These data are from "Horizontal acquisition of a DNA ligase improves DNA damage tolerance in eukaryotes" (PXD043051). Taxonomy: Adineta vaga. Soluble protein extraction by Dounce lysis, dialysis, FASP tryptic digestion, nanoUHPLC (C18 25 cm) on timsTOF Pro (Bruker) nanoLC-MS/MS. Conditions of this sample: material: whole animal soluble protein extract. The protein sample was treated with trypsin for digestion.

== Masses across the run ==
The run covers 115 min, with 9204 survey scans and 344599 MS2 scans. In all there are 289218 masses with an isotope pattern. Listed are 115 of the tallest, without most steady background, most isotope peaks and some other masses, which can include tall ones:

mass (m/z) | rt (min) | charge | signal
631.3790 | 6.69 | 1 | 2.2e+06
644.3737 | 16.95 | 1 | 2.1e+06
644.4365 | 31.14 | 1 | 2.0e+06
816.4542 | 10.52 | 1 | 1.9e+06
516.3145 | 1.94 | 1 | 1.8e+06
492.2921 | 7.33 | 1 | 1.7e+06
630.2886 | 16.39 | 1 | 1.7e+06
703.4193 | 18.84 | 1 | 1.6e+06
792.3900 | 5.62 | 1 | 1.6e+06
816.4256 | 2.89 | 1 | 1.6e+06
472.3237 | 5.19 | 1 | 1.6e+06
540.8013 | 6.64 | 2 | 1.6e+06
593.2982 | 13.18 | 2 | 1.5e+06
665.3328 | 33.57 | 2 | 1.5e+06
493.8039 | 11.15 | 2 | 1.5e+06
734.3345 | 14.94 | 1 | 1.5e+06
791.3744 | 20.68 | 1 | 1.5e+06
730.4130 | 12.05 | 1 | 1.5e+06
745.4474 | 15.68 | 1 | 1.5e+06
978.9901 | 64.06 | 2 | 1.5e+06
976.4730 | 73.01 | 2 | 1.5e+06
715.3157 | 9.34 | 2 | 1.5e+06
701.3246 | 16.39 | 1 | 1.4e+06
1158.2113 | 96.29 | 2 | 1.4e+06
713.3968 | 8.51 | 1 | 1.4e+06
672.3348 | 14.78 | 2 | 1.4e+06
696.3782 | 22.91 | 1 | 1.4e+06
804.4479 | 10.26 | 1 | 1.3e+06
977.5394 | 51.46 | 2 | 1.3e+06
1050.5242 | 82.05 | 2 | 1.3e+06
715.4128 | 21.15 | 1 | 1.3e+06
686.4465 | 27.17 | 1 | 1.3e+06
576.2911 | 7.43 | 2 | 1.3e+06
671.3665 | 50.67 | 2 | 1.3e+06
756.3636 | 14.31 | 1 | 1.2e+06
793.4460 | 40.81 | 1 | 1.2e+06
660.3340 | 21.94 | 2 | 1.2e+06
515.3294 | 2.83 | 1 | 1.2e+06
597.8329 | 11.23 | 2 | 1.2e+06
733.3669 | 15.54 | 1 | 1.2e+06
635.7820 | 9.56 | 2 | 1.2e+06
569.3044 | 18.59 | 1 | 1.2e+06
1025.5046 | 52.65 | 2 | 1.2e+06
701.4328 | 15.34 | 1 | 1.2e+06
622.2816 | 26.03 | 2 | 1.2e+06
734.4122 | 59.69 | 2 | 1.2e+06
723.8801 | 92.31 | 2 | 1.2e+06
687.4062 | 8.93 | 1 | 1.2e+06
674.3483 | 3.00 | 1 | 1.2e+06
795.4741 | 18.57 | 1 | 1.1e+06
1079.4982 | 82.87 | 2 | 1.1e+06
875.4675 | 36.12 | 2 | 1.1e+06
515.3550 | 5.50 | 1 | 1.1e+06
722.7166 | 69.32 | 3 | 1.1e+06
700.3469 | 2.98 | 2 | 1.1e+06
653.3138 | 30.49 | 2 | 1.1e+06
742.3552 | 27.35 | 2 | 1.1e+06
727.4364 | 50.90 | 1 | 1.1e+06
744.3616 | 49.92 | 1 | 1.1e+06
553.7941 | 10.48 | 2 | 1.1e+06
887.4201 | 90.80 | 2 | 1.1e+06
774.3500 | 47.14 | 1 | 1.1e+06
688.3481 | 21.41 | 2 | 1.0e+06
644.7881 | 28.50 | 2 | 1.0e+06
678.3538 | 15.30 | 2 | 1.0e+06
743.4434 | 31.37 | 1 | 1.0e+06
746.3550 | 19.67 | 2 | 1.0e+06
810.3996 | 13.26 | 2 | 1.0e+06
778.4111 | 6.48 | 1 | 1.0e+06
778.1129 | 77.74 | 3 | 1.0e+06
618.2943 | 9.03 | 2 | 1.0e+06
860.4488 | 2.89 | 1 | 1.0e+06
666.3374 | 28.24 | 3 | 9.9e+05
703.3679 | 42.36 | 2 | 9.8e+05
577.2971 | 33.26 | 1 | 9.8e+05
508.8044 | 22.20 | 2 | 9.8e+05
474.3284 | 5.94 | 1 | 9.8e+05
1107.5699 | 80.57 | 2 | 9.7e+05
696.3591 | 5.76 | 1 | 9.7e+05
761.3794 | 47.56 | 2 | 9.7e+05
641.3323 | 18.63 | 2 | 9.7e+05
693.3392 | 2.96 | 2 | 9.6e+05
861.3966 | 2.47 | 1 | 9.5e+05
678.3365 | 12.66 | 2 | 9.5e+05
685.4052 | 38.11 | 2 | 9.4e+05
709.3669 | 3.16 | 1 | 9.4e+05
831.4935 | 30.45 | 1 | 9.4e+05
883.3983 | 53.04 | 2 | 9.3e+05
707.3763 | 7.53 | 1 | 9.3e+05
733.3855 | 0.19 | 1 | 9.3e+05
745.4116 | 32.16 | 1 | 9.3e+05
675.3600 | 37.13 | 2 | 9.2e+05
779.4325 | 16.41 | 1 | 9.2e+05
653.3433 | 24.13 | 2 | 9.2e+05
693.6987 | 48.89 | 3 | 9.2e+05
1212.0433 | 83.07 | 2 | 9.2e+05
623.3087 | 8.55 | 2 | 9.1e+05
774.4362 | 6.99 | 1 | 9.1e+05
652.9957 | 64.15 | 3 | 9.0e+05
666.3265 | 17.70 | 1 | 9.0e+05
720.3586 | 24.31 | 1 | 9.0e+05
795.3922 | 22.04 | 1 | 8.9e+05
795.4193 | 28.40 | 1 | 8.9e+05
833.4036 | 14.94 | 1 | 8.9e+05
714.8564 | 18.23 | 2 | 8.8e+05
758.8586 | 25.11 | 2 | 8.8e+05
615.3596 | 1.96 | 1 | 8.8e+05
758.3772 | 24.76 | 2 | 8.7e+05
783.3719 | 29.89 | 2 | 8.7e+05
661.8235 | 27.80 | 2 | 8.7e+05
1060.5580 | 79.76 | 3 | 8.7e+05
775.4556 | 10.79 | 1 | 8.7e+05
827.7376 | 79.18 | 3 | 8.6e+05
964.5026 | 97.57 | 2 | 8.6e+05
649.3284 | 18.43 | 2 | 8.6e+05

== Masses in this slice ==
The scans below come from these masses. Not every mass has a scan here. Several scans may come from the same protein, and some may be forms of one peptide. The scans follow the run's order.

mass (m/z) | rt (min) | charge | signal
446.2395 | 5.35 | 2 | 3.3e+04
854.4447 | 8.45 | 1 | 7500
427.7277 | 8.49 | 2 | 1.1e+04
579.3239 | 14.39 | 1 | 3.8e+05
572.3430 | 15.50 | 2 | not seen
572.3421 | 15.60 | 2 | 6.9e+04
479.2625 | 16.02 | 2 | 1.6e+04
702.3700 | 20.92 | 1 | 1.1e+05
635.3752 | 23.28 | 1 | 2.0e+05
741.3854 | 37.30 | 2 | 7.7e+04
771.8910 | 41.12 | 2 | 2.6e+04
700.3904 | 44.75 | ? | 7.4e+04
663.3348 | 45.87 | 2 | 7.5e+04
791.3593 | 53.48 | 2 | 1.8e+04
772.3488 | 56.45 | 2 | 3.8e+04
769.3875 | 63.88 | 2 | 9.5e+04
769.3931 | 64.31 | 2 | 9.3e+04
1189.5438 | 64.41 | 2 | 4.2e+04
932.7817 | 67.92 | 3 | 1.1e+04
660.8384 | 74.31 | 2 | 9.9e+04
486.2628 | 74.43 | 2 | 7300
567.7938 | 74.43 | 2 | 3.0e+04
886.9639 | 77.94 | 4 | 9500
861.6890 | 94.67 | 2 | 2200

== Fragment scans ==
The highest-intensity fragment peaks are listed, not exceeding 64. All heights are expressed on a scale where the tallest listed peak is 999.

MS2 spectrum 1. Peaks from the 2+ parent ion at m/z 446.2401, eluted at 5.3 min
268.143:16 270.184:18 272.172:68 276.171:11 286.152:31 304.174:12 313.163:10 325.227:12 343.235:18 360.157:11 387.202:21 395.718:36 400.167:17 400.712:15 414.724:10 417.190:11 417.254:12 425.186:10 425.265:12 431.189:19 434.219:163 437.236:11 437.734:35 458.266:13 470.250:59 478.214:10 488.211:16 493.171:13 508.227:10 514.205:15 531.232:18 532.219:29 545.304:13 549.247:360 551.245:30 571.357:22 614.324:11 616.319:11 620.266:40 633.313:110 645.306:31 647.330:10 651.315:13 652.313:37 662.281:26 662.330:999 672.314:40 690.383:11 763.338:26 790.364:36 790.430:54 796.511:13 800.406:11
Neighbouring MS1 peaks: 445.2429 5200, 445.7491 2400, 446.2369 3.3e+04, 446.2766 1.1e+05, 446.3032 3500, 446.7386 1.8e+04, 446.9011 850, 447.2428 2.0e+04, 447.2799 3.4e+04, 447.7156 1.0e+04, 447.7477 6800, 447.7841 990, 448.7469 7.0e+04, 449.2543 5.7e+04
What each peak is:
434.219 → y3 +MQR
549.247 → y4 +D
662.330 → y5 +L
790.430 → y6 +K
395.718 → y6^2
343.235 → b3 +TKL
458.266 → b4 +D
286.152 → y2-17
417.190 → y3-17
531.232 → y4-18
532.219 → y4-17
645.306 → y5-17
387.202 → y6-17^2
325.227 → b3-18
437.236 → precursor-18^2
Top hit: TKLDMQR (probable, 95%)
From: Eukaryotic translation initiation factor 3 subunit D (EDS130_LOCUS30472, A0A815DMH7, Adineta ricciae)

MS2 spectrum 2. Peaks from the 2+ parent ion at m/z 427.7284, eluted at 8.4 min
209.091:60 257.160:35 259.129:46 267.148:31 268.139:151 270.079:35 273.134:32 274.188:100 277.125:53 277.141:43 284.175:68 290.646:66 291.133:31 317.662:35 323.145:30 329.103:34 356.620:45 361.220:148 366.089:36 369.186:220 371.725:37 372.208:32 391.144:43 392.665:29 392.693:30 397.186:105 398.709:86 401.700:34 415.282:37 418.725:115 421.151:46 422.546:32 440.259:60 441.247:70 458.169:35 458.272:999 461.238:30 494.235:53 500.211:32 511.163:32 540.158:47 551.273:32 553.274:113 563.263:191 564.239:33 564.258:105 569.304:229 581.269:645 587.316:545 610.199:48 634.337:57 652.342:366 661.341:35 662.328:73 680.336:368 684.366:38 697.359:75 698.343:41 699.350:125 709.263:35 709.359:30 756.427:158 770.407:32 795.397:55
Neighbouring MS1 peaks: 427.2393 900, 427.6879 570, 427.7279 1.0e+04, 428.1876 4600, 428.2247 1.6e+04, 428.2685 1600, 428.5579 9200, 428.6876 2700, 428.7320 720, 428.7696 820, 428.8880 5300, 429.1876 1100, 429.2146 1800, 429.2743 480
What each peak is:
274.188 → y2 +VR
361.220 → y3 +S
458.272 → y4 +P
587.316 → y5 +E
372.208 → y6^2 +R
268.139 → b2 +[Gln->pyro-Glu]-QR
397.186 → b3 +E
494.235 → b4 +P
581.269 → b5 +S
291.133 → b5^2
680.336 → b6 +V
257.160 → y2-17
440.259 → y4-18
441.247 → y4-17
569.304 → y5-18
563.263 → b5-18
564.239 → b5-17
662.328 → b6-18
369.186 → a3
553.274 → a5
652.342 → a6
418.725 → precursor-18^2
Top hit: [Gln->pyro-Glu]-QREPSVR (confident, 99%)
From: Eukaryotic translation initiation factor 3 subunit D (EDS130_LOCUS30472, A0A815DMH7, Adineta ricciae)

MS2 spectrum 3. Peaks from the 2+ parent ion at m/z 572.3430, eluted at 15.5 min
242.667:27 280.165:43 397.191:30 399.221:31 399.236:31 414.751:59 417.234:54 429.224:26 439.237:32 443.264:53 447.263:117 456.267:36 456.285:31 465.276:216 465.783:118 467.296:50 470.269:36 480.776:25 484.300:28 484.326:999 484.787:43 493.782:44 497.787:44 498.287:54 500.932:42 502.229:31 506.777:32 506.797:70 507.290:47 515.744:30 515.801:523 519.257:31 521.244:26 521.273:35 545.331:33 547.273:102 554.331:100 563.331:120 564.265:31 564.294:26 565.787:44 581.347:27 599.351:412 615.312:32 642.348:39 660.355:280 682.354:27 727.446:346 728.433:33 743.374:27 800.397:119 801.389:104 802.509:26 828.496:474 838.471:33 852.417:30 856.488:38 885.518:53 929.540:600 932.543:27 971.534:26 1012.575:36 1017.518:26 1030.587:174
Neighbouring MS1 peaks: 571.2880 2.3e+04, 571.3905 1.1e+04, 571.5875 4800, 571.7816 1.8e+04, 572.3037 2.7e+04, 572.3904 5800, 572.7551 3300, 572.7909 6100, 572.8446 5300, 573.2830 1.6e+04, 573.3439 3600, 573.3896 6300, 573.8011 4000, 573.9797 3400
What each peak is:
484.326 → y4
599.351 → y5 +D
727.446 → y6 +K
828.496 → y7 +T
414.751 → y7^2
929.540 → y8 +T
465.276 → y8^2
1030.587 → y9 +T
515.801 → y9^2
417.234 → b4
545.331 → b5 +K
660.355 → b6 +D
856.488 → b8 +PV
467.296 → y4-17
581.347 → y5-18
456.267 → y8-18^2
1012.575 → y9-18
506.797 → y9-18^2
507.290 → y9-17^2
399.221 → b4-18
642.348 → b6-18
838.471 → b8-18
563.331 → precursor-18^2
Top hit: ITTTKDPVIR (possible, 50%); else ITTTKDPVLR (possible, 50%)
The sequence fits with Ile and with Leu.
From: Eukaryotic translation initiation factor 3 subunit D (EDS130_LOCUS30472, A0A815DMH7, Adineta ricciae)

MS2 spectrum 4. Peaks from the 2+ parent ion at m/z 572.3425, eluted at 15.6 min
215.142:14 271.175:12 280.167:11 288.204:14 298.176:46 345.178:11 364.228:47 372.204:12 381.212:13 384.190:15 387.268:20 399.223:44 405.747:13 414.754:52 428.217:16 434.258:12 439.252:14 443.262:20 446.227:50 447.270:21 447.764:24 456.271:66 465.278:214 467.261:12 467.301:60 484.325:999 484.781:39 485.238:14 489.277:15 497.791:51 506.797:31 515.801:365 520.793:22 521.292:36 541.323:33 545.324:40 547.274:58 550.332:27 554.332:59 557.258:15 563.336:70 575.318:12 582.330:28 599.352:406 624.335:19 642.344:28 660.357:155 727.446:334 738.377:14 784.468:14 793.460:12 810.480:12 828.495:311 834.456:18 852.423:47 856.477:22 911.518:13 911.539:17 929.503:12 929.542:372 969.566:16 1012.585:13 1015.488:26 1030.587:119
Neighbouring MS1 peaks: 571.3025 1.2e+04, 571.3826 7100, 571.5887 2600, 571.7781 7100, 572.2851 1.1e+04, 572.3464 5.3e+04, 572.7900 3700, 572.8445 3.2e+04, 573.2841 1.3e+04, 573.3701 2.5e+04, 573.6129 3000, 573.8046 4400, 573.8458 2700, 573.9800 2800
What each peak is:
288.204 → y2 +IR
387.268 → y3 +V
484.325 → y4 +P
599.352 → y5 +D
727.446 → y6 +K
364.228 → y6^2
828.495 → y7 +T
414.754 → y7^2
929.542 → y8 +T
465.278 → y8^2
1030.587 → y9 +T
515.801 → y9^2
215.142 → b2 +IT
545.324 → b5 +TTK
660.357 → b6 +D
856.477 → b8 +PV
969.566 → b9 +I
271.175 → y2-17
467.301 → y4-17
582.330 → y5-17
810.480 → y7-18
405.747 → y7-18^2
911.539 → y8-18
456.271 → y8-18^2
1012.585 → y9-18
506.797 → y9-18^2
298.176 → b3-18
399.223 → b4-18
642.344 → b6-18
563.336 → precursor-18^2
345.178 → TKD internal
446.227 → TTKD internal
Top hit: ITTTKDPVIR (possible, 50%); else ITTTKDPVLR (possible, 50%)
The sequence fits with Ile and with Leu.
From: Eukaryotic translation initiation factor 3 subunit D (EDS130_LOCUS30472, A0A815DMH7, Adineta ricciae)

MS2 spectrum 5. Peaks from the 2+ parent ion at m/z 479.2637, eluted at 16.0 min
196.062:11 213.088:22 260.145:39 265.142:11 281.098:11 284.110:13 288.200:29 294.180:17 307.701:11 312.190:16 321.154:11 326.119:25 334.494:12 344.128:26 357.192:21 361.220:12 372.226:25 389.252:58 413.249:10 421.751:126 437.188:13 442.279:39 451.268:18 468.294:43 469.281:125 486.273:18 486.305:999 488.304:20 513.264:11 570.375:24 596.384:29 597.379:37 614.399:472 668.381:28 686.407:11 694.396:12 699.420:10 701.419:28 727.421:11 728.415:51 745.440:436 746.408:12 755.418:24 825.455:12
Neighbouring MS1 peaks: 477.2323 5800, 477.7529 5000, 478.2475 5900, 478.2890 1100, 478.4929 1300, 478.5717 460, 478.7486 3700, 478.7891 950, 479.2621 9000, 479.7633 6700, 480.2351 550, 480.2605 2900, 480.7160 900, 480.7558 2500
What each peak is:
288.200 → y2 +LR
389.252 → y3 +T
486.305 → y4 +P
614.399 → y5 +K
307.701 → y5^2
745.440 → y6 +M
421.751 → y7^2 +P
213.088 → b2 +DP
344.128 → b3 +M
372.226 → y3-17
468.294 → y4-18
469.281 → y4-17
596.384 → y5-18
597.379 → y5-17
728.415 → y6-17
326.119 → b3-18
260.145 → MK internal
294.180 → PTL-18 internal
312.190 → PTL internal
668.381 → PMKPTL internal
Top hit: DPMKPTLR (confident, 99%)
From: Eukaryotic translation initiation factor 3 subunit D (EDS130_LOCUS30472, A0A815DMH7, Adineta ricciae)

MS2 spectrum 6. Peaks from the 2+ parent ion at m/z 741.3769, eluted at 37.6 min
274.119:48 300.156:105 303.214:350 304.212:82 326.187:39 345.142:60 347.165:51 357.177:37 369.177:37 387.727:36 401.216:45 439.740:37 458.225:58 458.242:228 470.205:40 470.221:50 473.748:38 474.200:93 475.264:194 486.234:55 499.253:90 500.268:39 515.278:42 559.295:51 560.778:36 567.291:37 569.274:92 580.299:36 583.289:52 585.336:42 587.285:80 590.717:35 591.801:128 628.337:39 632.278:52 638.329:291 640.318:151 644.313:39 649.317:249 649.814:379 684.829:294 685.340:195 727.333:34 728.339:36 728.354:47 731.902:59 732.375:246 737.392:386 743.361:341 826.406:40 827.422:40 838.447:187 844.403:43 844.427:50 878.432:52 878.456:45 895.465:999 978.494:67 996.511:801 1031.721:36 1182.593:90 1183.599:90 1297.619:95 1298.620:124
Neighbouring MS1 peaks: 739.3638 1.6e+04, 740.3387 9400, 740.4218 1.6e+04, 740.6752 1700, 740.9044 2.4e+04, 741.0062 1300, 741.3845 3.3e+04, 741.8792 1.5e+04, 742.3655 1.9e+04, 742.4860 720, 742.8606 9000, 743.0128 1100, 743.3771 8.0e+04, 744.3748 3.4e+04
What each peak is: no assignments
Top hit: unassigned

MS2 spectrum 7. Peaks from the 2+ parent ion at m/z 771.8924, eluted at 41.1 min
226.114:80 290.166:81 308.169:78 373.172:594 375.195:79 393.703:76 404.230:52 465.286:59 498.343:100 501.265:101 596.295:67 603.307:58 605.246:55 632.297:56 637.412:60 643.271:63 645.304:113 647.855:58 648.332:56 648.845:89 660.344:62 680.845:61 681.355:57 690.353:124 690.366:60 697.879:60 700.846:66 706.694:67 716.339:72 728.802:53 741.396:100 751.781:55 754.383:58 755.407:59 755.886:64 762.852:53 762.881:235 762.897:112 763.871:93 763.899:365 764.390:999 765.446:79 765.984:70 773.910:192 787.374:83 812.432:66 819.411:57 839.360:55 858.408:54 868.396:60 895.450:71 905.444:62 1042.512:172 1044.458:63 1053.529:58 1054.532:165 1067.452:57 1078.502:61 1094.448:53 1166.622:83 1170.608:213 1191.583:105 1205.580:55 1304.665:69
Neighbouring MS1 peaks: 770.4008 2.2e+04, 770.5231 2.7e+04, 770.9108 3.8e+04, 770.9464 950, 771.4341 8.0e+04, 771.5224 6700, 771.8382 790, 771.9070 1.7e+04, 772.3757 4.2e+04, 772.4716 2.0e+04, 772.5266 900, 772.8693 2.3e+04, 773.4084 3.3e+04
What each peak is:
373.172 → y3 +PQE
501.265 → y4 +K
648.332 → y5 +F
1078.502 → y9
1191.583 → y10 +L
596.295 → y10^2
1304.665 → y11 +I
465.286 → b4
895.450 → b8
1042.512 → b9 +F
1170.608 → b10 +K
762.881 → precursor-18^2
Top hit: HTILGMQNFKPQE (confident, 99%)
From: Eukaryotic translation initiation factor 3 subunit D (EDS130_LOCUS30472, A0A815DMH7, Adineta ricciae)

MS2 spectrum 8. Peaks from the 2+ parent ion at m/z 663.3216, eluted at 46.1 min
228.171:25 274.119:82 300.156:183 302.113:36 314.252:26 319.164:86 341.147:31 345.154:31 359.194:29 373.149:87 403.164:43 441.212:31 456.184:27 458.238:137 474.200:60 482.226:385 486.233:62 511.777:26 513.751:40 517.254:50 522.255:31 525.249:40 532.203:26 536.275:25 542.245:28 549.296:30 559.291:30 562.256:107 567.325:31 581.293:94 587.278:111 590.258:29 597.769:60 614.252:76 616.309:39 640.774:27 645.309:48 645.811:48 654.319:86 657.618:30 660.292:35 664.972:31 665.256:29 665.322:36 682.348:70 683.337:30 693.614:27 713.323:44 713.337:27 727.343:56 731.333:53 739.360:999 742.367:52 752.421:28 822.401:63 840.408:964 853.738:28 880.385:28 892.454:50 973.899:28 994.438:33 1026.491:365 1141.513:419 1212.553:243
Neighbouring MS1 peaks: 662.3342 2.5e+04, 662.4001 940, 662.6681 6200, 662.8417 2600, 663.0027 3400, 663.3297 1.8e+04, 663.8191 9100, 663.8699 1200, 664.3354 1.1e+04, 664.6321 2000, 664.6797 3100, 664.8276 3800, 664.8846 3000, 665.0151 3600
What each peak is: no assignments
Top hit: not identified

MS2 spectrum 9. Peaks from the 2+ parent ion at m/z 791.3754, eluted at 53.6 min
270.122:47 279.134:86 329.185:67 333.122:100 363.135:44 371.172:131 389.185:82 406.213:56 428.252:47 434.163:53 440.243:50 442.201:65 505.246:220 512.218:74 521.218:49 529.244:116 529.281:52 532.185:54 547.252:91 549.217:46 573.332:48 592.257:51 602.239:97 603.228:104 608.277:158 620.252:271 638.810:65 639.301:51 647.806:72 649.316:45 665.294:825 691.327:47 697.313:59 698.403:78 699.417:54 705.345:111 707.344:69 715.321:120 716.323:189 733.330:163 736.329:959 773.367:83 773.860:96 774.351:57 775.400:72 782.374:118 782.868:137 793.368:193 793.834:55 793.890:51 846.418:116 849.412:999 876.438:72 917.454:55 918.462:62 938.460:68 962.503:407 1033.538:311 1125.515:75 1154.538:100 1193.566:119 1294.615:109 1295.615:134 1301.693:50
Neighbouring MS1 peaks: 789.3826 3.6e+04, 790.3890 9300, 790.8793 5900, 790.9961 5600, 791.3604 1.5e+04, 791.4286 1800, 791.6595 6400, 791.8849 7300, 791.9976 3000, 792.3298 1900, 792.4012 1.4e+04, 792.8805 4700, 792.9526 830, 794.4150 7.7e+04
What each peak is:
406.213 → y3 +QMK
608.277 → y5 +SD
665.294 → y6 +G
736.329 → y7 +A
849.412 → y8 +L
962.503 → y9 +I
1033.538 → y10 +A
1193.566 → y11 +C[Carbamidomethyl]
1294.615 → y12 +T
647.806 → y12^2
389.185 → b3 +WTT
549.217 → b4 +C[Carbamidomethyl]
620.252 → b5 +A
733.330 → b6 +I
846.418 → b7 +L
917.454 → b8 +A
638.810 → y12-18^2
639.301 → y12-17^2
270.122 → b2-18
371.172 → b3-18
602.239 → b5-18
715.321 → b6-18
521.218 → a4
592.257 → a5
705.345 → a6
782.374 → precursor-18^2
782.868 → precursor-17^2
329.185 → LAGS internal
333.122 → TC[Carbamidomethyl]A internal
363.135 → TTC[Carbamidomethyl] internal
918.462 → b8 13C
1295.615 → y12 13C
Top hit: WTTC[Carbamidomethyl]AILAGSDQMK (confident, 99%)
From: Eukaryotic translation initiation factor 3 subunit D (EDS130_LOCUS30472, A0A815DMH7, Adineta ricciae)

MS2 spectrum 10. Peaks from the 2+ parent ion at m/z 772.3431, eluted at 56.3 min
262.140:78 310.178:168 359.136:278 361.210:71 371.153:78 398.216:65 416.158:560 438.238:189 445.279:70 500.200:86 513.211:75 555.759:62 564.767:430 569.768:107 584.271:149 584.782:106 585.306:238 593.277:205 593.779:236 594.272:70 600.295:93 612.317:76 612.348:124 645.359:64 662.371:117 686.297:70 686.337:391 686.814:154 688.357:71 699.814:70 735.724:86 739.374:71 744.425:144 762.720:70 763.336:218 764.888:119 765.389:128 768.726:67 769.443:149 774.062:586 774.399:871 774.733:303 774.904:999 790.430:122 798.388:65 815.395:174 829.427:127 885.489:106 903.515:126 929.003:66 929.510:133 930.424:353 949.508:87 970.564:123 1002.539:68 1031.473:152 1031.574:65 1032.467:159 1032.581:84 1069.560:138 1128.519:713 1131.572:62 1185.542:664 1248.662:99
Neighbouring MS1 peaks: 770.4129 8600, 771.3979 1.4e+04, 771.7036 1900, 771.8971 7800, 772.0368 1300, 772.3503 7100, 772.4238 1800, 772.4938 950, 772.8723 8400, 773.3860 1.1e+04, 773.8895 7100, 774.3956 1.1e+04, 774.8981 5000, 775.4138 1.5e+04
What each peak is: no assignments
Top hit: not identified

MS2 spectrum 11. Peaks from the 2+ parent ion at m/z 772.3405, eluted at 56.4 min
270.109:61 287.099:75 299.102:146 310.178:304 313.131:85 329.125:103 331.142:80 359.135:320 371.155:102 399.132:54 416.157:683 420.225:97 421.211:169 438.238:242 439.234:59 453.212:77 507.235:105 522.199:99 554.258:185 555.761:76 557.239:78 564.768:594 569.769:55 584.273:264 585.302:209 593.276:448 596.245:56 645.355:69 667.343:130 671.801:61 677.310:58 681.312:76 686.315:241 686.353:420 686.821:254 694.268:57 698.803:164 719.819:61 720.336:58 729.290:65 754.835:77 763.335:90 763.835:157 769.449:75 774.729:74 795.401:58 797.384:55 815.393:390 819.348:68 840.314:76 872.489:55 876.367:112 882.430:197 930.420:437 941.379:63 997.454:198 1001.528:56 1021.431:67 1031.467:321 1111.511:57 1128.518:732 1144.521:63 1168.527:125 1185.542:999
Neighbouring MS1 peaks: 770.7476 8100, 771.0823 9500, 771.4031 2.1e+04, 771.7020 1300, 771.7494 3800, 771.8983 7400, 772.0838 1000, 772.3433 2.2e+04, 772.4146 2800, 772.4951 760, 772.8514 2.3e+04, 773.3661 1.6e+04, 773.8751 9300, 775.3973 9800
What each peak is: no assignments
Top hit: no reliable match

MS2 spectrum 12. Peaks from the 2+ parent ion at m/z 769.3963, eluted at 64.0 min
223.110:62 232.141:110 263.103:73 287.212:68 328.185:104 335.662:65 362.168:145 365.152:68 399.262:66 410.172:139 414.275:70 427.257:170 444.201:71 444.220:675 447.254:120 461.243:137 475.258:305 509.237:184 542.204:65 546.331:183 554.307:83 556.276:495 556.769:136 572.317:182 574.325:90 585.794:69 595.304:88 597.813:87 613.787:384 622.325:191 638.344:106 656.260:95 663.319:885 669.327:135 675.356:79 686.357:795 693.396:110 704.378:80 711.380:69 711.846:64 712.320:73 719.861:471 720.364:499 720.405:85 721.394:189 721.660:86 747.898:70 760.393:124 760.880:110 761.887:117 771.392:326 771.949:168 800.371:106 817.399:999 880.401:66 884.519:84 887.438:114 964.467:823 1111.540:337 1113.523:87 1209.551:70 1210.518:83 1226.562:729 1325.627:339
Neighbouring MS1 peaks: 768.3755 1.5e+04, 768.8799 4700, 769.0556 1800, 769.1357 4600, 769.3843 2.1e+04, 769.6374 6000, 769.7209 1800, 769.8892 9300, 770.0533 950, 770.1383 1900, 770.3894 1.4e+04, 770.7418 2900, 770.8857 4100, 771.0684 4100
What each peak is:
232.141 → y2 +GR
444.220 → y4 +PD
572.317 → y5 +K
686.357 → y6 +N
817.399 → y7 +M
964.467 → y8 +F
1111.540 → y9 +F
556.276 → y9^2
1226.562 → y10 +D
613.787 → y10^2
1325.627 → y11 +V
663.319 → y11^2
719.861 → y12^2 +L
427.257 → b4
574.325 → b5 +F
721.394 → b6 +F
554.307 → y5-18
669.327 → y6-17
800.371 → y7-17
1209.551 → y10-17
399.262 → a4
546.331 → a5
693.396 → a6
760.393 → precursor-18^2
760.880 → precursor-17^2
263.103 → DF internal
328.185 → LVD internal
362.168 → VDF internal
410.172 → DFF internal
475.258 → LVDF internal
509.237 → VDFF internal
720.364 → y12^2 13C
Top hit: VLVDFFMNKPDGR (confident, 99%)
From: Eukaryotic translation initiation factor 3 subunit D (EDS130_LOCUS30472, A0A815DMH7, Adineta ricciae)

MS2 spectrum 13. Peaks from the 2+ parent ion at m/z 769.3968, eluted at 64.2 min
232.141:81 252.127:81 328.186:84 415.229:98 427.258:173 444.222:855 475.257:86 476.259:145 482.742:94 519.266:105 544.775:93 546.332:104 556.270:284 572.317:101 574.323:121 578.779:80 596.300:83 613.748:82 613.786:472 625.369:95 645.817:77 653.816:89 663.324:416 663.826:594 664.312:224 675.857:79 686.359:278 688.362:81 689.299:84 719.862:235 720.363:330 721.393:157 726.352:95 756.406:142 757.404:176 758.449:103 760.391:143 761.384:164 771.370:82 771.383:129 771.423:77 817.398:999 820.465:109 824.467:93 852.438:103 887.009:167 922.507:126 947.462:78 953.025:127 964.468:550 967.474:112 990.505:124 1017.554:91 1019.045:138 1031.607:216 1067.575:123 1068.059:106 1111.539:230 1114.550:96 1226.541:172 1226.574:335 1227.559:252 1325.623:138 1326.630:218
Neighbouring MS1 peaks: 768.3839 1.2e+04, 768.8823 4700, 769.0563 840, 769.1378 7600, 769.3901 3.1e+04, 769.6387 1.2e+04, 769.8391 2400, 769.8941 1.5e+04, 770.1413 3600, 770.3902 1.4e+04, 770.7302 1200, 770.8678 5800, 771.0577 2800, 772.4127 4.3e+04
Same precursor as scan 12 and at about the same time. Recurring here: that scan's y8, y9, y9^2, y10, y10^2, y11, y11^2 and y12^2.
What each peak is:
232.141 → y2 +GR
444.222 → y4 +PD
572.317 → y5 +K
686.359 → y6 +N
817.398 → y7 +M
964.468 → y8 +F
482.742 → y8^2
1111.539 → y9 +F
556.270 → y9^2
1226.574 → y10 +D
613.786 → y10^2
1325.623 → y11 +V
663.324 → y11^2
719.862 → y12^2 +L
427.258 → b4
574.323 → b5 +F
721.393 → b6 +F
852.438 → b7 +M
546.332 → a5
760.391 → precursor-18^2
328.186 → LVD internal
475.257 → LVDF internal
663.826 → y11^2 13C
720.363 → y12^2 13C
1326.630 → y11 13C
Top hit: VLVDFFMNKPDGR (confident, 99%)
From: Eukaryotic translation initiation factor 3 subunit D (EDS130_LOCUS30472, A0A815DMH7, Adineta ricciae)

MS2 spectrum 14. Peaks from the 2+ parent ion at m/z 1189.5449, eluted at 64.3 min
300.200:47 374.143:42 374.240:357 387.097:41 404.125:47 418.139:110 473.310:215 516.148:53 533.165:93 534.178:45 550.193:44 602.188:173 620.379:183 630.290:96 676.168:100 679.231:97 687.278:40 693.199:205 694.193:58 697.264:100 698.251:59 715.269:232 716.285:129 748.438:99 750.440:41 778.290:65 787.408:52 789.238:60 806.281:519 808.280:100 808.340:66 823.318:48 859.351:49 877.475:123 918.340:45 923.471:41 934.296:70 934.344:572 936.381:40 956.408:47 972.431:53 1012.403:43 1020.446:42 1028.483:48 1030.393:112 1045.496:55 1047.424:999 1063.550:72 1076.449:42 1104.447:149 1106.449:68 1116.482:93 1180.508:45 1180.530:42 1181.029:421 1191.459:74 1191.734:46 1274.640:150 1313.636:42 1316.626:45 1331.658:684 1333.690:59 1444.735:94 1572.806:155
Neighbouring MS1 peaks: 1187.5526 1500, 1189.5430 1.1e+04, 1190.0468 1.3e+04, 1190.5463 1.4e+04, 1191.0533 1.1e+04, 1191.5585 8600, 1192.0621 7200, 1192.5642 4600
What each peak is:
374.240 → y3 +NIK
473.310 → y4 +V
620.379 → y5 +F
748.438 → y6 +Q
877.475 → y7 +E
1063.550 → y9 +GE
1274.640 → y11 +PN
1331.658 → y12 +G
1444.735 → y13 +I
1572.806 → y14 +Q
923.471 → y16^2 +C[Propionamide]V
418.139 → b3 +C[Carbamidomethyl]EQ
533.165 → b4 +D
806.281 → b6 +C[Propionamide]V
934.344 → b7 +Q
1047.424 → b8 +I
1104.447 → b9 +G
1313.636 → y12-18
516.148 → b4-17
1030.393 → b8-17
778.290 → a6
1076.449 → a9
1180.530 → precursor-18^2
1181.029 → precursor-17^2
Top hit: C[Carbamidomethyl]EQDC[Propionamide]VQIGPNGEEQFVNIK (likely, 75%)
From: Eukaryotic translation initiation factor 3 subunit D (EDS130_LOCUS30472, A0A815DMH7, Adineta ricciae), if the peptide is right

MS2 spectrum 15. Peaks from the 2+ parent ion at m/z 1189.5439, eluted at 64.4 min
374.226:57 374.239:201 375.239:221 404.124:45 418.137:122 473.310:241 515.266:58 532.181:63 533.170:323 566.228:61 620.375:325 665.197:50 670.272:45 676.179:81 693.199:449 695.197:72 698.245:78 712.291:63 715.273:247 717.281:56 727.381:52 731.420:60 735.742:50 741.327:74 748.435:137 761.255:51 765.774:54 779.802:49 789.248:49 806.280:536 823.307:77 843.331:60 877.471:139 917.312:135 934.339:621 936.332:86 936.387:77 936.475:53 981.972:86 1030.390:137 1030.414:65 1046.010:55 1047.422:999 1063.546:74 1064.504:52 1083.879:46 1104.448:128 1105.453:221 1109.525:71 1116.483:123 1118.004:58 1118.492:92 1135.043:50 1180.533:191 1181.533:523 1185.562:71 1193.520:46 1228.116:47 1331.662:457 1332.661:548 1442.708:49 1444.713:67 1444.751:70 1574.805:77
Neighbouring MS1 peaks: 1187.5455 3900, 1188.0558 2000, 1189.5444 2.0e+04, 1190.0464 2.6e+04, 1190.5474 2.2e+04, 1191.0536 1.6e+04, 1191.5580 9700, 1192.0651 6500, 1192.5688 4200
What each peak is:
374.239 → y3 +NIK
473.310 → y4 +V
620.375 → y5 +F
748.435 → y6 +Q
877.471 → y7 +E
1063.546 → y9 +GE
1331.662 → y12 +GPN
1444.751 → y13 +I
1109.525 → y19^2
418.137 → b3 +C[Carbamidomethyl]EQ
533.170 → b4 +D
806.280 → b6 +C[Propionamide]V
934.339 → b7 +Q
1047.422 → b8 +I
1104.448 → b9 +G
731.420 → y6-17
789.248 → b6-17
917.312 → b7-17
1030.390 → b8-17
1180.533 → precursor-18^2
515.266 → C[Propionamide]VQI internal
1332.661 → y12 13C
Top hit: C[Carbamidomethyl]EQDC[Propionamide]VQIGPNGEEQFVNIK (likely, 75%)
From: Eukaryotic translation initiation factor 3 subunit D (EDS130_LOCUS30472, A0A815DMH7, Adineta ricciae), if the peptide is right

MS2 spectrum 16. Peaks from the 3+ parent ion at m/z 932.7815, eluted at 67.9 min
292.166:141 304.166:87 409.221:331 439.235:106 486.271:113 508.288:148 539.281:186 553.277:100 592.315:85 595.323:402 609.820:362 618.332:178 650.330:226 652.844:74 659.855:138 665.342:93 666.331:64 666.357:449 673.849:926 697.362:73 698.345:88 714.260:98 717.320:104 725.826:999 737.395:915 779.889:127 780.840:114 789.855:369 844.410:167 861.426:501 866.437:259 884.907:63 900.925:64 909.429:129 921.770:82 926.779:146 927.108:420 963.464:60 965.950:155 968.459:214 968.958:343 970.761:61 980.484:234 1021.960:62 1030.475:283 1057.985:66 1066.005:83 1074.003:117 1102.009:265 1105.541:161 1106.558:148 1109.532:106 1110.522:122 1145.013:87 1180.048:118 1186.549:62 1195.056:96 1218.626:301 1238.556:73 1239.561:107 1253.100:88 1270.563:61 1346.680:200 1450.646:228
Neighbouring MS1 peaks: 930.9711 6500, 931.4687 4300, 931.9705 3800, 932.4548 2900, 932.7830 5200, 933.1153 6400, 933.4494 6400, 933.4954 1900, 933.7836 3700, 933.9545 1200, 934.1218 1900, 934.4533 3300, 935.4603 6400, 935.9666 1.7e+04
What each peak is:
409.221 → y3 +AYR
508.288 → y4 +V
595.323 → y5 +S
666.357 → y6 +A
737.395 → y7 +A
866.437 → y8 +E
980.484 → y9 +N
1109.532 → y10 +E
1238.556 → y11 +E
1450.646 → y13 +PD
725.826 → y13^2
789.855 → y14^2 +Q
968.459 → y17^2 +PFI
1074.003 → y19^2 +PN
292.166 → b2 +YK
439.235 → b3 +F
650.330 → b5 +PN
861.426 → b7 +PN
1105.541 → b9 +PF
553.277 → b9^2
1218.626 → b10 +I
609.820 → b10^2
1346.680 → b11 +Q
673.849 → b11^2
779.889 → b13^2 +PD
844.410 → b14^2 +E
965.950 → b16^2 +EN
1030.475 → b17^2 +E
717.320 → y13-17^2
665.342 → b11-17^2
1021.960 → b17-17^2
926.779 → precursor-18^3
927.108 → precursor-17^3
486.271 → PFIQ internal
714.260 → PDEENE internal
968.958 → y17^2 13C
1239.561 → y11 13C
Top hit: YKFPNPNPFIQPDEENEAASVAYR (confident, 99%)
From: a variant or close relative of Eukaryotic translation initiation factor 3 subunit D (EDS130_LOCUS30472, A0A815DMH7, Adineta ricciae)

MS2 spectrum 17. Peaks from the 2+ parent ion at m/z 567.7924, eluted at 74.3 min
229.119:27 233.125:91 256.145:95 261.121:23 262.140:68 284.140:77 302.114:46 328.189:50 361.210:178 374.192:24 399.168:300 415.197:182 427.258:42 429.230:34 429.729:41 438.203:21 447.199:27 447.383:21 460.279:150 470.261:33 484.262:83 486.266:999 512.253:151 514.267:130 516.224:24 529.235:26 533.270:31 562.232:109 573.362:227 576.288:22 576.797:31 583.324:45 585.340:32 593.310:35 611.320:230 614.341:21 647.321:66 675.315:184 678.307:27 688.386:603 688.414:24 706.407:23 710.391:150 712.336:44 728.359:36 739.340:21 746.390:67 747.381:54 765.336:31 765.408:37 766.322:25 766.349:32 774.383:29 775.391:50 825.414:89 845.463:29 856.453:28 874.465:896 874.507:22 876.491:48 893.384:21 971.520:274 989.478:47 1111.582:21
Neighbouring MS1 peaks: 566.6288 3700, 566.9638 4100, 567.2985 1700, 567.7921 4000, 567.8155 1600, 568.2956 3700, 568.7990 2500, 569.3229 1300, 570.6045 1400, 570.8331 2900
What each peak is:
262.140 → y2 +DK
361.210 → y3 +V
460.279 → y4 +V
573.362 → y5 +I
688.386 → y6 +D
874.465 → y7 +W
971.520 → y8 +P
486.266 → y8^2
261.121 → b2 +YP
447.199 → b3 +W
562.232 → b4 +D
675.315 → b5 +I
774.383 → b6 +V
856.453 → y7-18
429.230 → y7-17^2
233.125 → a2
647.321 → a5
746.390 → a6
229.119 → DI internal
256.145 → PW-28 internal
284.140 → PW internal
302.114 → WD internal
328.189 → DIV internal
399.168 → PWD internal
415.197 → WDI internal
427.258 → DIVV internal
512.253 → PWDI internal
514.267 → WDIV internal
611.320 → PWDIV internal
710.391 → PWDIVV internal
Top hit: YPWDIVVDK (confident, 99%)
From: Eukaryotic translation initiation factor 3 subunit D (EDS130_LOCUS30472, A0A815DMH7, Adineta ricciae)

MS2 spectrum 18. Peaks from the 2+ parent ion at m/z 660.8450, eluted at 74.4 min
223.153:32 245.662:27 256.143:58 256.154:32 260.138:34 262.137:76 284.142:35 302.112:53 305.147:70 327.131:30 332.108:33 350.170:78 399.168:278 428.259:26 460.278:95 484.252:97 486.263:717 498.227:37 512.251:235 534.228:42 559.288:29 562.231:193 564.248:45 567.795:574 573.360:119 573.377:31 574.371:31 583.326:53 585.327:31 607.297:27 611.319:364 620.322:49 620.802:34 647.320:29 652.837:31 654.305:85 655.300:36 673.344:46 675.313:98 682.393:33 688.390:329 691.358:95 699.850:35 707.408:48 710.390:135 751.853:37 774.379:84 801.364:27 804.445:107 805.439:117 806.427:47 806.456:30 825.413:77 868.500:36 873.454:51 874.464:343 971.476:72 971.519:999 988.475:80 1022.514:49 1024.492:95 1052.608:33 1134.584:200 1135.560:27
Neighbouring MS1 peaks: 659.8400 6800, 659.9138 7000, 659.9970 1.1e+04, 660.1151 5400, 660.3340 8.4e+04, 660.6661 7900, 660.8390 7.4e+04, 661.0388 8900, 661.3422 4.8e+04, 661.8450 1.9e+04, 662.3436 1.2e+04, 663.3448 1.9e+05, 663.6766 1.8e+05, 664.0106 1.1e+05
Against scan 17, this peptide measures about 186.11 Da heavier. Shared peaks include that scan's y2, y4, y5, y6, y7, y8 and y8^2.
What each peak is:
262.137 → y2 +DK
460.278 → y4 +VV
573.360 → y5 +I
688.390 → y6 +D
874.464 → y7 +W
971.519 → y8 +P
486.263 → y8^2
1134.584 → y9 +Y
567.795 → y9^2
350.170 → b3 +SVY
559.288 → y9-17^2
256.143 → PW-28 internal
284.142 → PW internal
302.112 → WD internal
399.168 → PWD internal
512.251 → PWDI internal
562.231 → YPWD internal
611.319 → PWDIV internal
710.390 → PWDIVV internal
Top hit: SVYPWDIVVDK (confident, 99%)
From: Eukaryotic translation initiation factor 3 subunit D (EDS130_LOCUS30472, A0A815DMH7, Adineta ricciae)
Further peaks fit a co-eluting peptide: SEDALIAWTWK/2 at m/z 660.33, with b3 332.108, y4 620.322, y5 691.358, y6 804.445

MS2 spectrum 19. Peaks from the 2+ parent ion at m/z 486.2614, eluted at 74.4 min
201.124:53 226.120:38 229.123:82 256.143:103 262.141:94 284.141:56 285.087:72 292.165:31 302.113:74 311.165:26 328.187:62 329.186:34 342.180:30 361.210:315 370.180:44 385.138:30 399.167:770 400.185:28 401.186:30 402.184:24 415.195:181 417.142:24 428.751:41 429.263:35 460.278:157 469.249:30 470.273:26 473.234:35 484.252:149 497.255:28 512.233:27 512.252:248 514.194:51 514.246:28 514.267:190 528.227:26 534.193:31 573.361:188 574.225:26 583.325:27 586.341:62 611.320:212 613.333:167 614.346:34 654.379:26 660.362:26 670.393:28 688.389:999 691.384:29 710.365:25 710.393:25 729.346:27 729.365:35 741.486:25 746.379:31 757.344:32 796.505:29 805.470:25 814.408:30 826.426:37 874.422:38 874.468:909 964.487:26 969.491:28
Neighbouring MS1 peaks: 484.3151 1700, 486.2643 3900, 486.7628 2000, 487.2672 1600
Relative to scan 17, the neutral mass is about 163.06 Da lighter. The two peak together, so the shorter may have broken off the longer in the ion source. Recurring here: scan 17's y2, y3, y4, y5, y6 and y7. Shifted by that mass: scan 17's b3 to 284.141 (b2 here), b4 to 399.167 (b3 here), b5 to 512.252 (b4 here), b6 to 611.320 (b5 here).
What each peak is:
262.141 → y2 +DK
361.210 → y3 +V
460.278 → y4 +V
573.361 → y5 +I
688.389 → y6 +D
874.468 → y7 +W
284.141 → b2 +PW
399.167 → b3 +D
512.252 → b4 +I
611.320 → b5 +V
710.393 → b6 +V
256.143 → a2
583.325 → a5
302.113 → WD internal
328.187 → DIV internal
415.195 → WDI internal
514.267 → WDIV internal
Top hit: PWDIVVDK (confident, 99%)
From: Eukaryotic translation initiation factor 3 subunit D (EDS130_LOCUS30472, A0A815DMH7, Adineta ricciae)

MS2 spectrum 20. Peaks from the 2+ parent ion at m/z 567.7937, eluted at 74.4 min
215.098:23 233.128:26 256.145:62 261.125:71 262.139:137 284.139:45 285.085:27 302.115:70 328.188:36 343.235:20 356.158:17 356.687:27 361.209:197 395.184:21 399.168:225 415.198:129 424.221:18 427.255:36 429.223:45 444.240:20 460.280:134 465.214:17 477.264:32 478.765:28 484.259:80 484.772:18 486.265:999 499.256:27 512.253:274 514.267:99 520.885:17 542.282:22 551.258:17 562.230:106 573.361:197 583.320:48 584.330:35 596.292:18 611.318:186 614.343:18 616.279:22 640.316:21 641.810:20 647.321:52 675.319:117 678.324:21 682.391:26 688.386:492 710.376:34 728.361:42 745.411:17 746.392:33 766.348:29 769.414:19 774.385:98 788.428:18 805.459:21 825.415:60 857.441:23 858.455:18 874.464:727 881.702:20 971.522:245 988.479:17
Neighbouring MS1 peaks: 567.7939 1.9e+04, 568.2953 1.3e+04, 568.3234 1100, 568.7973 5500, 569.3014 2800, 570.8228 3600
Same precursor as scan 17 and at about the same time. Recurring here: that scan's y2, y3, y4, y5, y6, y7, y8 and y8^2.
What each peak is:
262.139 → y2 +DK
361.209 → y3 +V
460.280 → y4 +V
573.361 → y5 +I
688.386 → y6 +D
874.464 → y7 +W
971.522 → y8 +P
486.265 → y8^2
261.125 → b2 +YP
562.230 → b4 +WD
675.319 → b5 +I
774.385 → b6 +V
988.479 → b8 +VD
857.441 → y7-17
429.223 → y7-17^2
477.264 → y8-18^2
233.128 → a2
647.321 → a5
746.392 → a6
256.145 → PW-28 internal
284.139 → PW internal
302.115 → WD internal
328.188 → DIV internal
399.168 → PWD internal
415.198 → WDI internal
427.255 → DIVV internal
512.253 → PWDI internal
514.267 → WDIV internal
611.318 → PWDIV internal
Top hit: YPWDIVVDK (confident, 99%)
From: Eukaryotic translation initiation factor 3 subunit D (EDS130_LOCUS30472, A0A815DMH7, Adineta ricciae)

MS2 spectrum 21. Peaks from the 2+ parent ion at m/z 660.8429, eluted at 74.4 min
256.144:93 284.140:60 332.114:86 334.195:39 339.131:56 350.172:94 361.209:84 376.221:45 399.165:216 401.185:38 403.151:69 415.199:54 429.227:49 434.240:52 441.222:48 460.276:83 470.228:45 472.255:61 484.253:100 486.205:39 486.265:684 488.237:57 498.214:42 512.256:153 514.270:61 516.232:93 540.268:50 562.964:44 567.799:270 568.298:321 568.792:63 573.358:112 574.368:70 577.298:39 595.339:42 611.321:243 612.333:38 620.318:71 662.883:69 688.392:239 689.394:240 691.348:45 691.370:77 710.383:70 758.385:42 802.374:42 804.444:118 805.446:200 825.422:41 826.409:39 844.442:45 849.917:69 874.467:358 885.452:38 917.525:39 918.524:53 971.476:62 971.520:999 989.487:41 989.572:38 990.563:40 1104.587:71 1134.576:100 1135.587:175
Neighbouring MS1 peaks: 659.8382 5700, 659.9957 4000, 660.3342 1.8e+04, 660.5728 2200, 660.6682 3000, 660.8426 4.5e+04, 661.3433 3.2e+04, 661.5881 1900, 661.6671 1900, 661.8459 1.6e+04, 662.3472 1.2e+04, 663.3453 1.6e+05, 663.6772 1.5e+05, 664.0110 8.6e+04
Same precursor as scan 18 and at about the same time. The peaks in common include that scan's y4, y5, y6, y7, y8, y8^2, y9 and y9^2.
What each peak is:
361.209 → y3 +VDK
460.276 → y4 +V
573.358 → y5 +I
688.392 → y6 +D
874.467 → y7 +W
971.520 → y8 +P
486.265 → y8^2
1134.576 → y9 +Y
567.799 → y9^2
350.172 → b3 +SVY
429.227 → y7-17^2
256.144 → PW-28 internal
284.140 → PW internal
399.165 → PWD internal
415.199 → WDI internal
514.270 → WDIV internal
611.321 → PWDIV internal
710.383 → PWDIVV internal
568.298 → y9^2 13C
Top hit: SVYPWDIVVDK (confident, 99%)
From: Eukaryotic translation initiation factor 3 subunit D (EDS130_LOCUS30472, A0A815DMH7, Adineta ricciae)
Further peaks fit a co-eluting peptide: SEDALIAWTWK/2 at m/z 660.33, with y3 434.240, b5 516.232, y4 620.318, y6 804.444, y7 917.525

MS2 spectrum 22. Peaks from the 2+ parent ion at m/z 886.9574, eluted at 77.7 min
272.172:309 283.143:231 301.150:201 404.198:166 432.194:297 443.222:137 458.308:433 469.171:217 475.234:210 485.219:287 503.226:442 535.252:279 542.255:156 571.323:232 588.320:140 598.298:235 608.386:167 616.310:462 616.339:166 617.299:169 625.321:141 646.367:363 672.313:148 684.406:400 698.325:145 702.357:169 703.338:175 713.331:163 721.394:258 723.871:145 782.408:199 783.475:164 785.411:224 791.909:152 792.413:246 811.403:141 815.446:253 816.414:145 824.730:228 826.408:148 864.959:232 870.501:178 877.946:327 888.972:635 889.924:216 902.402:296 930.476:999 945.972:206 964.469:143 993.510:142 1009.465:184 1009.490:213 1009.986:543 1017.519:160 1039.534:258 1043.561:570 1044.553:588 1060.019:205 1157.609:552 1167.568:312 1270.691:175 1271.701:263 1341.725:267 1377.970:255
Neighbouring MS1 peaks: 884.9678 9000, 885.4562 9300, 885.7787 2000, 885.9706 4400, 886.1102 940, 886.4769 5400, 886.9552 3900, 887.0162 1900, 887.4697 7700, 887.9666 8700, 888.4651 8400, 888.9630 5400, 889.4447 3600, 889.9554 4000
What each peak is:
458.308 → y4
815.446 → y7 +NGW
930.476 → y8 +D
1043.561 → y9 +I
1157.609 → y10 +N
1270.691 → y11 +L
1341.725 → y12 +A
301.150 → b3 +ATQ
432.194 → b4 +M
503.226 → b5 +A
616.310 → b6 +L
791.909 → y14-18^2
792.413 → y14-17^2
283.143 → b3-18
485.219 → b5-18
598.298 → b6-18
713.331 → b7-17
826.408 → b8-17
404.198 → a4
475.234 → a5
588.320 → a6
877.946 → precursor-18^2
1271.701 → y11 13C
Top hit: ATQMALNIDNGWGIIR (confident, 99%)
From: a variant or close relative of Eukaryotic translation initiation factor 3 subunit D (EDS130_LOCUS30472, A0A815DMH7, Adineta ricciae)

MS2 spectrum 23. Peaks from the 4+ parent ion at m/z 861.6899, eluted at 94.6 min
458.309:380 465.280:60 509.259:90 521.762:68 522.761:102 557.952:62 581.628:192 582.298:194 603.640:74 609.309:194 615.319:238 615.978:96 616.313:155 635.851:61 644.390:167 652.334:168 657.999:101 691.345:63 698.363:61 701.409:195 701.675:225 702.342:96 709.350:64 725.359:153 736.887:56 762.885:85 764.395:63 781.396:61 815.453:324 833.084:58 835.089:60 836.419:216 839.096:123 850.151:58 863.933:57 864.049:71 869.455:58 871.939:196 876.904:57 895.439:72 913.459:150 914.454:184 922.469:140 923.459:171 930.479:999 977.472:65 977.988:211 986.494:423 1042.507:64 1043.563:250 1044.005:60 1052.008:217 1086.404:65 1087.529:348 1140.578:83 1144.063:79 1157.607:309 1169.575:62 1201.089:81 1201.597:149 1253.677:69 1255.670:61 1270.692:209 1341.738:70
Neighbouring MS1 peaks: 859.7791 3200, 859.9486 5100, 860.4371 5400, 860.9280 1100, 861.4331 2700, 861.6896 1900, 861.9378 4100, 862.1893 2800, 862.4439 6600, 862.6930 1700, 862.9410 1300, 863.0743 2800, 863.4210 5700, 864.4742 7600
What each peak is:
458.309 → y4
644.390 → y5 +W
701.409 → y6 +G
815.453 → y7 +N
930.479 → y8 +D
1043.563 → y9 +I
1157.607 → y10 +N
1270.692 → y11 +L
635.851 → y11^2
1341.738 → y12 +A
736.887 → y13^2 +M
465.280 → b4
1253.677 → b11
762.885 → b13^2 +QE[Methyl]
836.419 → b14^2 +F
557.952 → b14^3
871.939 → b15^2 +A
581.628 → b15^3
922.469 → b16^2 +T
615.319 → b16^3
986.494 → b17^2 +Q
657.999 → b17^3
1052.008 → b18^2 +M
701.675 → b18^3
1087.529 → b19^2 +A
725.359 → b19^3
1144.063 → b20^2 +L
1201.089 → b21^2 +N
913.459 → y8-17
1140.578 → y10-17
977.988 → b17-17^2
1201.597 → b21^2 13C
Top hit: HTILGTQNFKP[Oxidation]QE[Methyl]FATQMALNIDNGWGIIR (unlikely, 35%); else H[Oxidation]TILGTQNFKPQE[Methyl]FATQMALNIDNGWGIIR (unlikely, 5%)
The doubt is over which residue is modified.
From: a variant or close relative of Eukaryotic translation initiation factor 3 subunit D (EDS130_LOCUS30472, A0A815DMH7, Adineta ricciae), if the peptide is right

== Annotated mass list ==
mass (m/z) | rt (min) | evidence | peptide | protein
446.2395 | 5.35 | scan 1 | TKLDMQR | Eukaryotic translation initiation factor 3 subunit D (A0A815DMH7)
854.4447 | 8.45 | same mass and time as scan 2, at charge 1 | [Gln->pyro-Glu]-QREPSVR | Eukaryotic translation initiation factor 3 subunit D (A0A815DMH7)
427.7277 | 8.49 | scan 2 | [Gln->pyro-Glu]-QREPSVR | Eukaryotic translation initiation factor 3 subunit D (A0A815DMH7)
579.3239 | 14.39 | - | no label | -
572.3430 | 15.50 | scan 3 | ITTTKDPVIR (I or L uncertain) | Eukaryotic translation initiation factor 3 subunit D (A0A815DMH7)
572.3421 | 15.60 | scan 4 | ITTTKDPVIR (I or L uncertain) | Eukaryotic translation initiation factor 3 subunit D (A0A815DMH7)
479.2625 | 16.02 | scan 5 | DPMKPTLR | Eukaryotic translation initiation factor 3 subunit D (A0A815DMH7)
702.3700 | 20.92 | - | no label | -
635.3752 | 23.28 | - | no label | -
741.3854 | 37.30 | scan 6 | no label | -
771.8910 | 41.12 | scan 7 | HTILGMQNFKPQE | Eukaryotic translation initiation factor 3 subunit D (A0A815DMH7)
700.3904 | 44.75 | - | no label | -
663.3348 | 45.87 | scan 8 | no label | -
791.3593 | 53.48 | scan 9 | WTTC[Carbamidomethyl]AILAGSDQMK | Eukaryotic translation initiation factor 3 subunit D (A0A815DMH7)
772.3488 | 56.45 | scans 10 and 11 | no label | -
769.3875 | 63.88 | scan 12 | VLVDFFMNKPDGR | Eukaryotic translation initiation factor 3 subunit D (A0A815DMH7)
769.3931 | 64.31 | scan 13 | VLVDFFMNKPDGR | Eukaryotic translation initiation factor 3 subunit D (A0A815DMH7)
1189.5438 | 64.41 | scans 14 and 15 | C[Carbamidomethyl]EQDC[Propionamide]VQIGPNGEEQFVNIK (uncertain) | Eukaryotic translation initiation factor 3 subunit D (A0A815DMH7), if the peptide is right
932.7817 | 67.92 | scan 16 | YKFPNPNPFIQPDEENEAASVAYR | a variant or close relative of Eukaryotic translation initiation factor 3 subunit D (A0A815DMH7)
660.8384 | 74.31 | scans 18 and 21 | SVYPWDIVVDK | Eukaryotic translation initiation factor 3 subunit D (A0A815DMH7)
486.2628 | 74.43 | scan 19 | PWDIVVDK | Eukaryotic translation initiation factor 3 subunit D (A0A815DMH7)
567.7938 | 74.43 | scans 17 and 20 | YPWDIVVDK | Eukaryotic translation initiation factor 3 subunit D (A0A815DMH7)
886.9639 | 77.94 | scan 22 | ATQMALNIDNGWGIIR | a variant or close relative of Eukaryotic translation initiation factor 3 subunit D (A0A815DMH7)
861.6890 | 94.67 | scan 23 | HTILGTQNFKP[Oxidation]QE[Methyl]FATQMALNIDNGWGIIR (only a guess) | a variant or close relative of Eukaryotic translation initiation factor 3 subunit D (A0A815DMH7), if the peptide is right

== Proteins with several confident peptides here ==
- Scans 1, 2, 3, 4, 5, 7, 9, 12, 13, 16, 17, 18, 19, 20, 21 and 22: 12 peptides of Eukaryotic translation initiation factor 3 subunit D (EDS130_LOCUS30472, A0A815DMH7, Adineta ricciae) or of its close relatives. Scans 14, 15 and 23 may belong here too.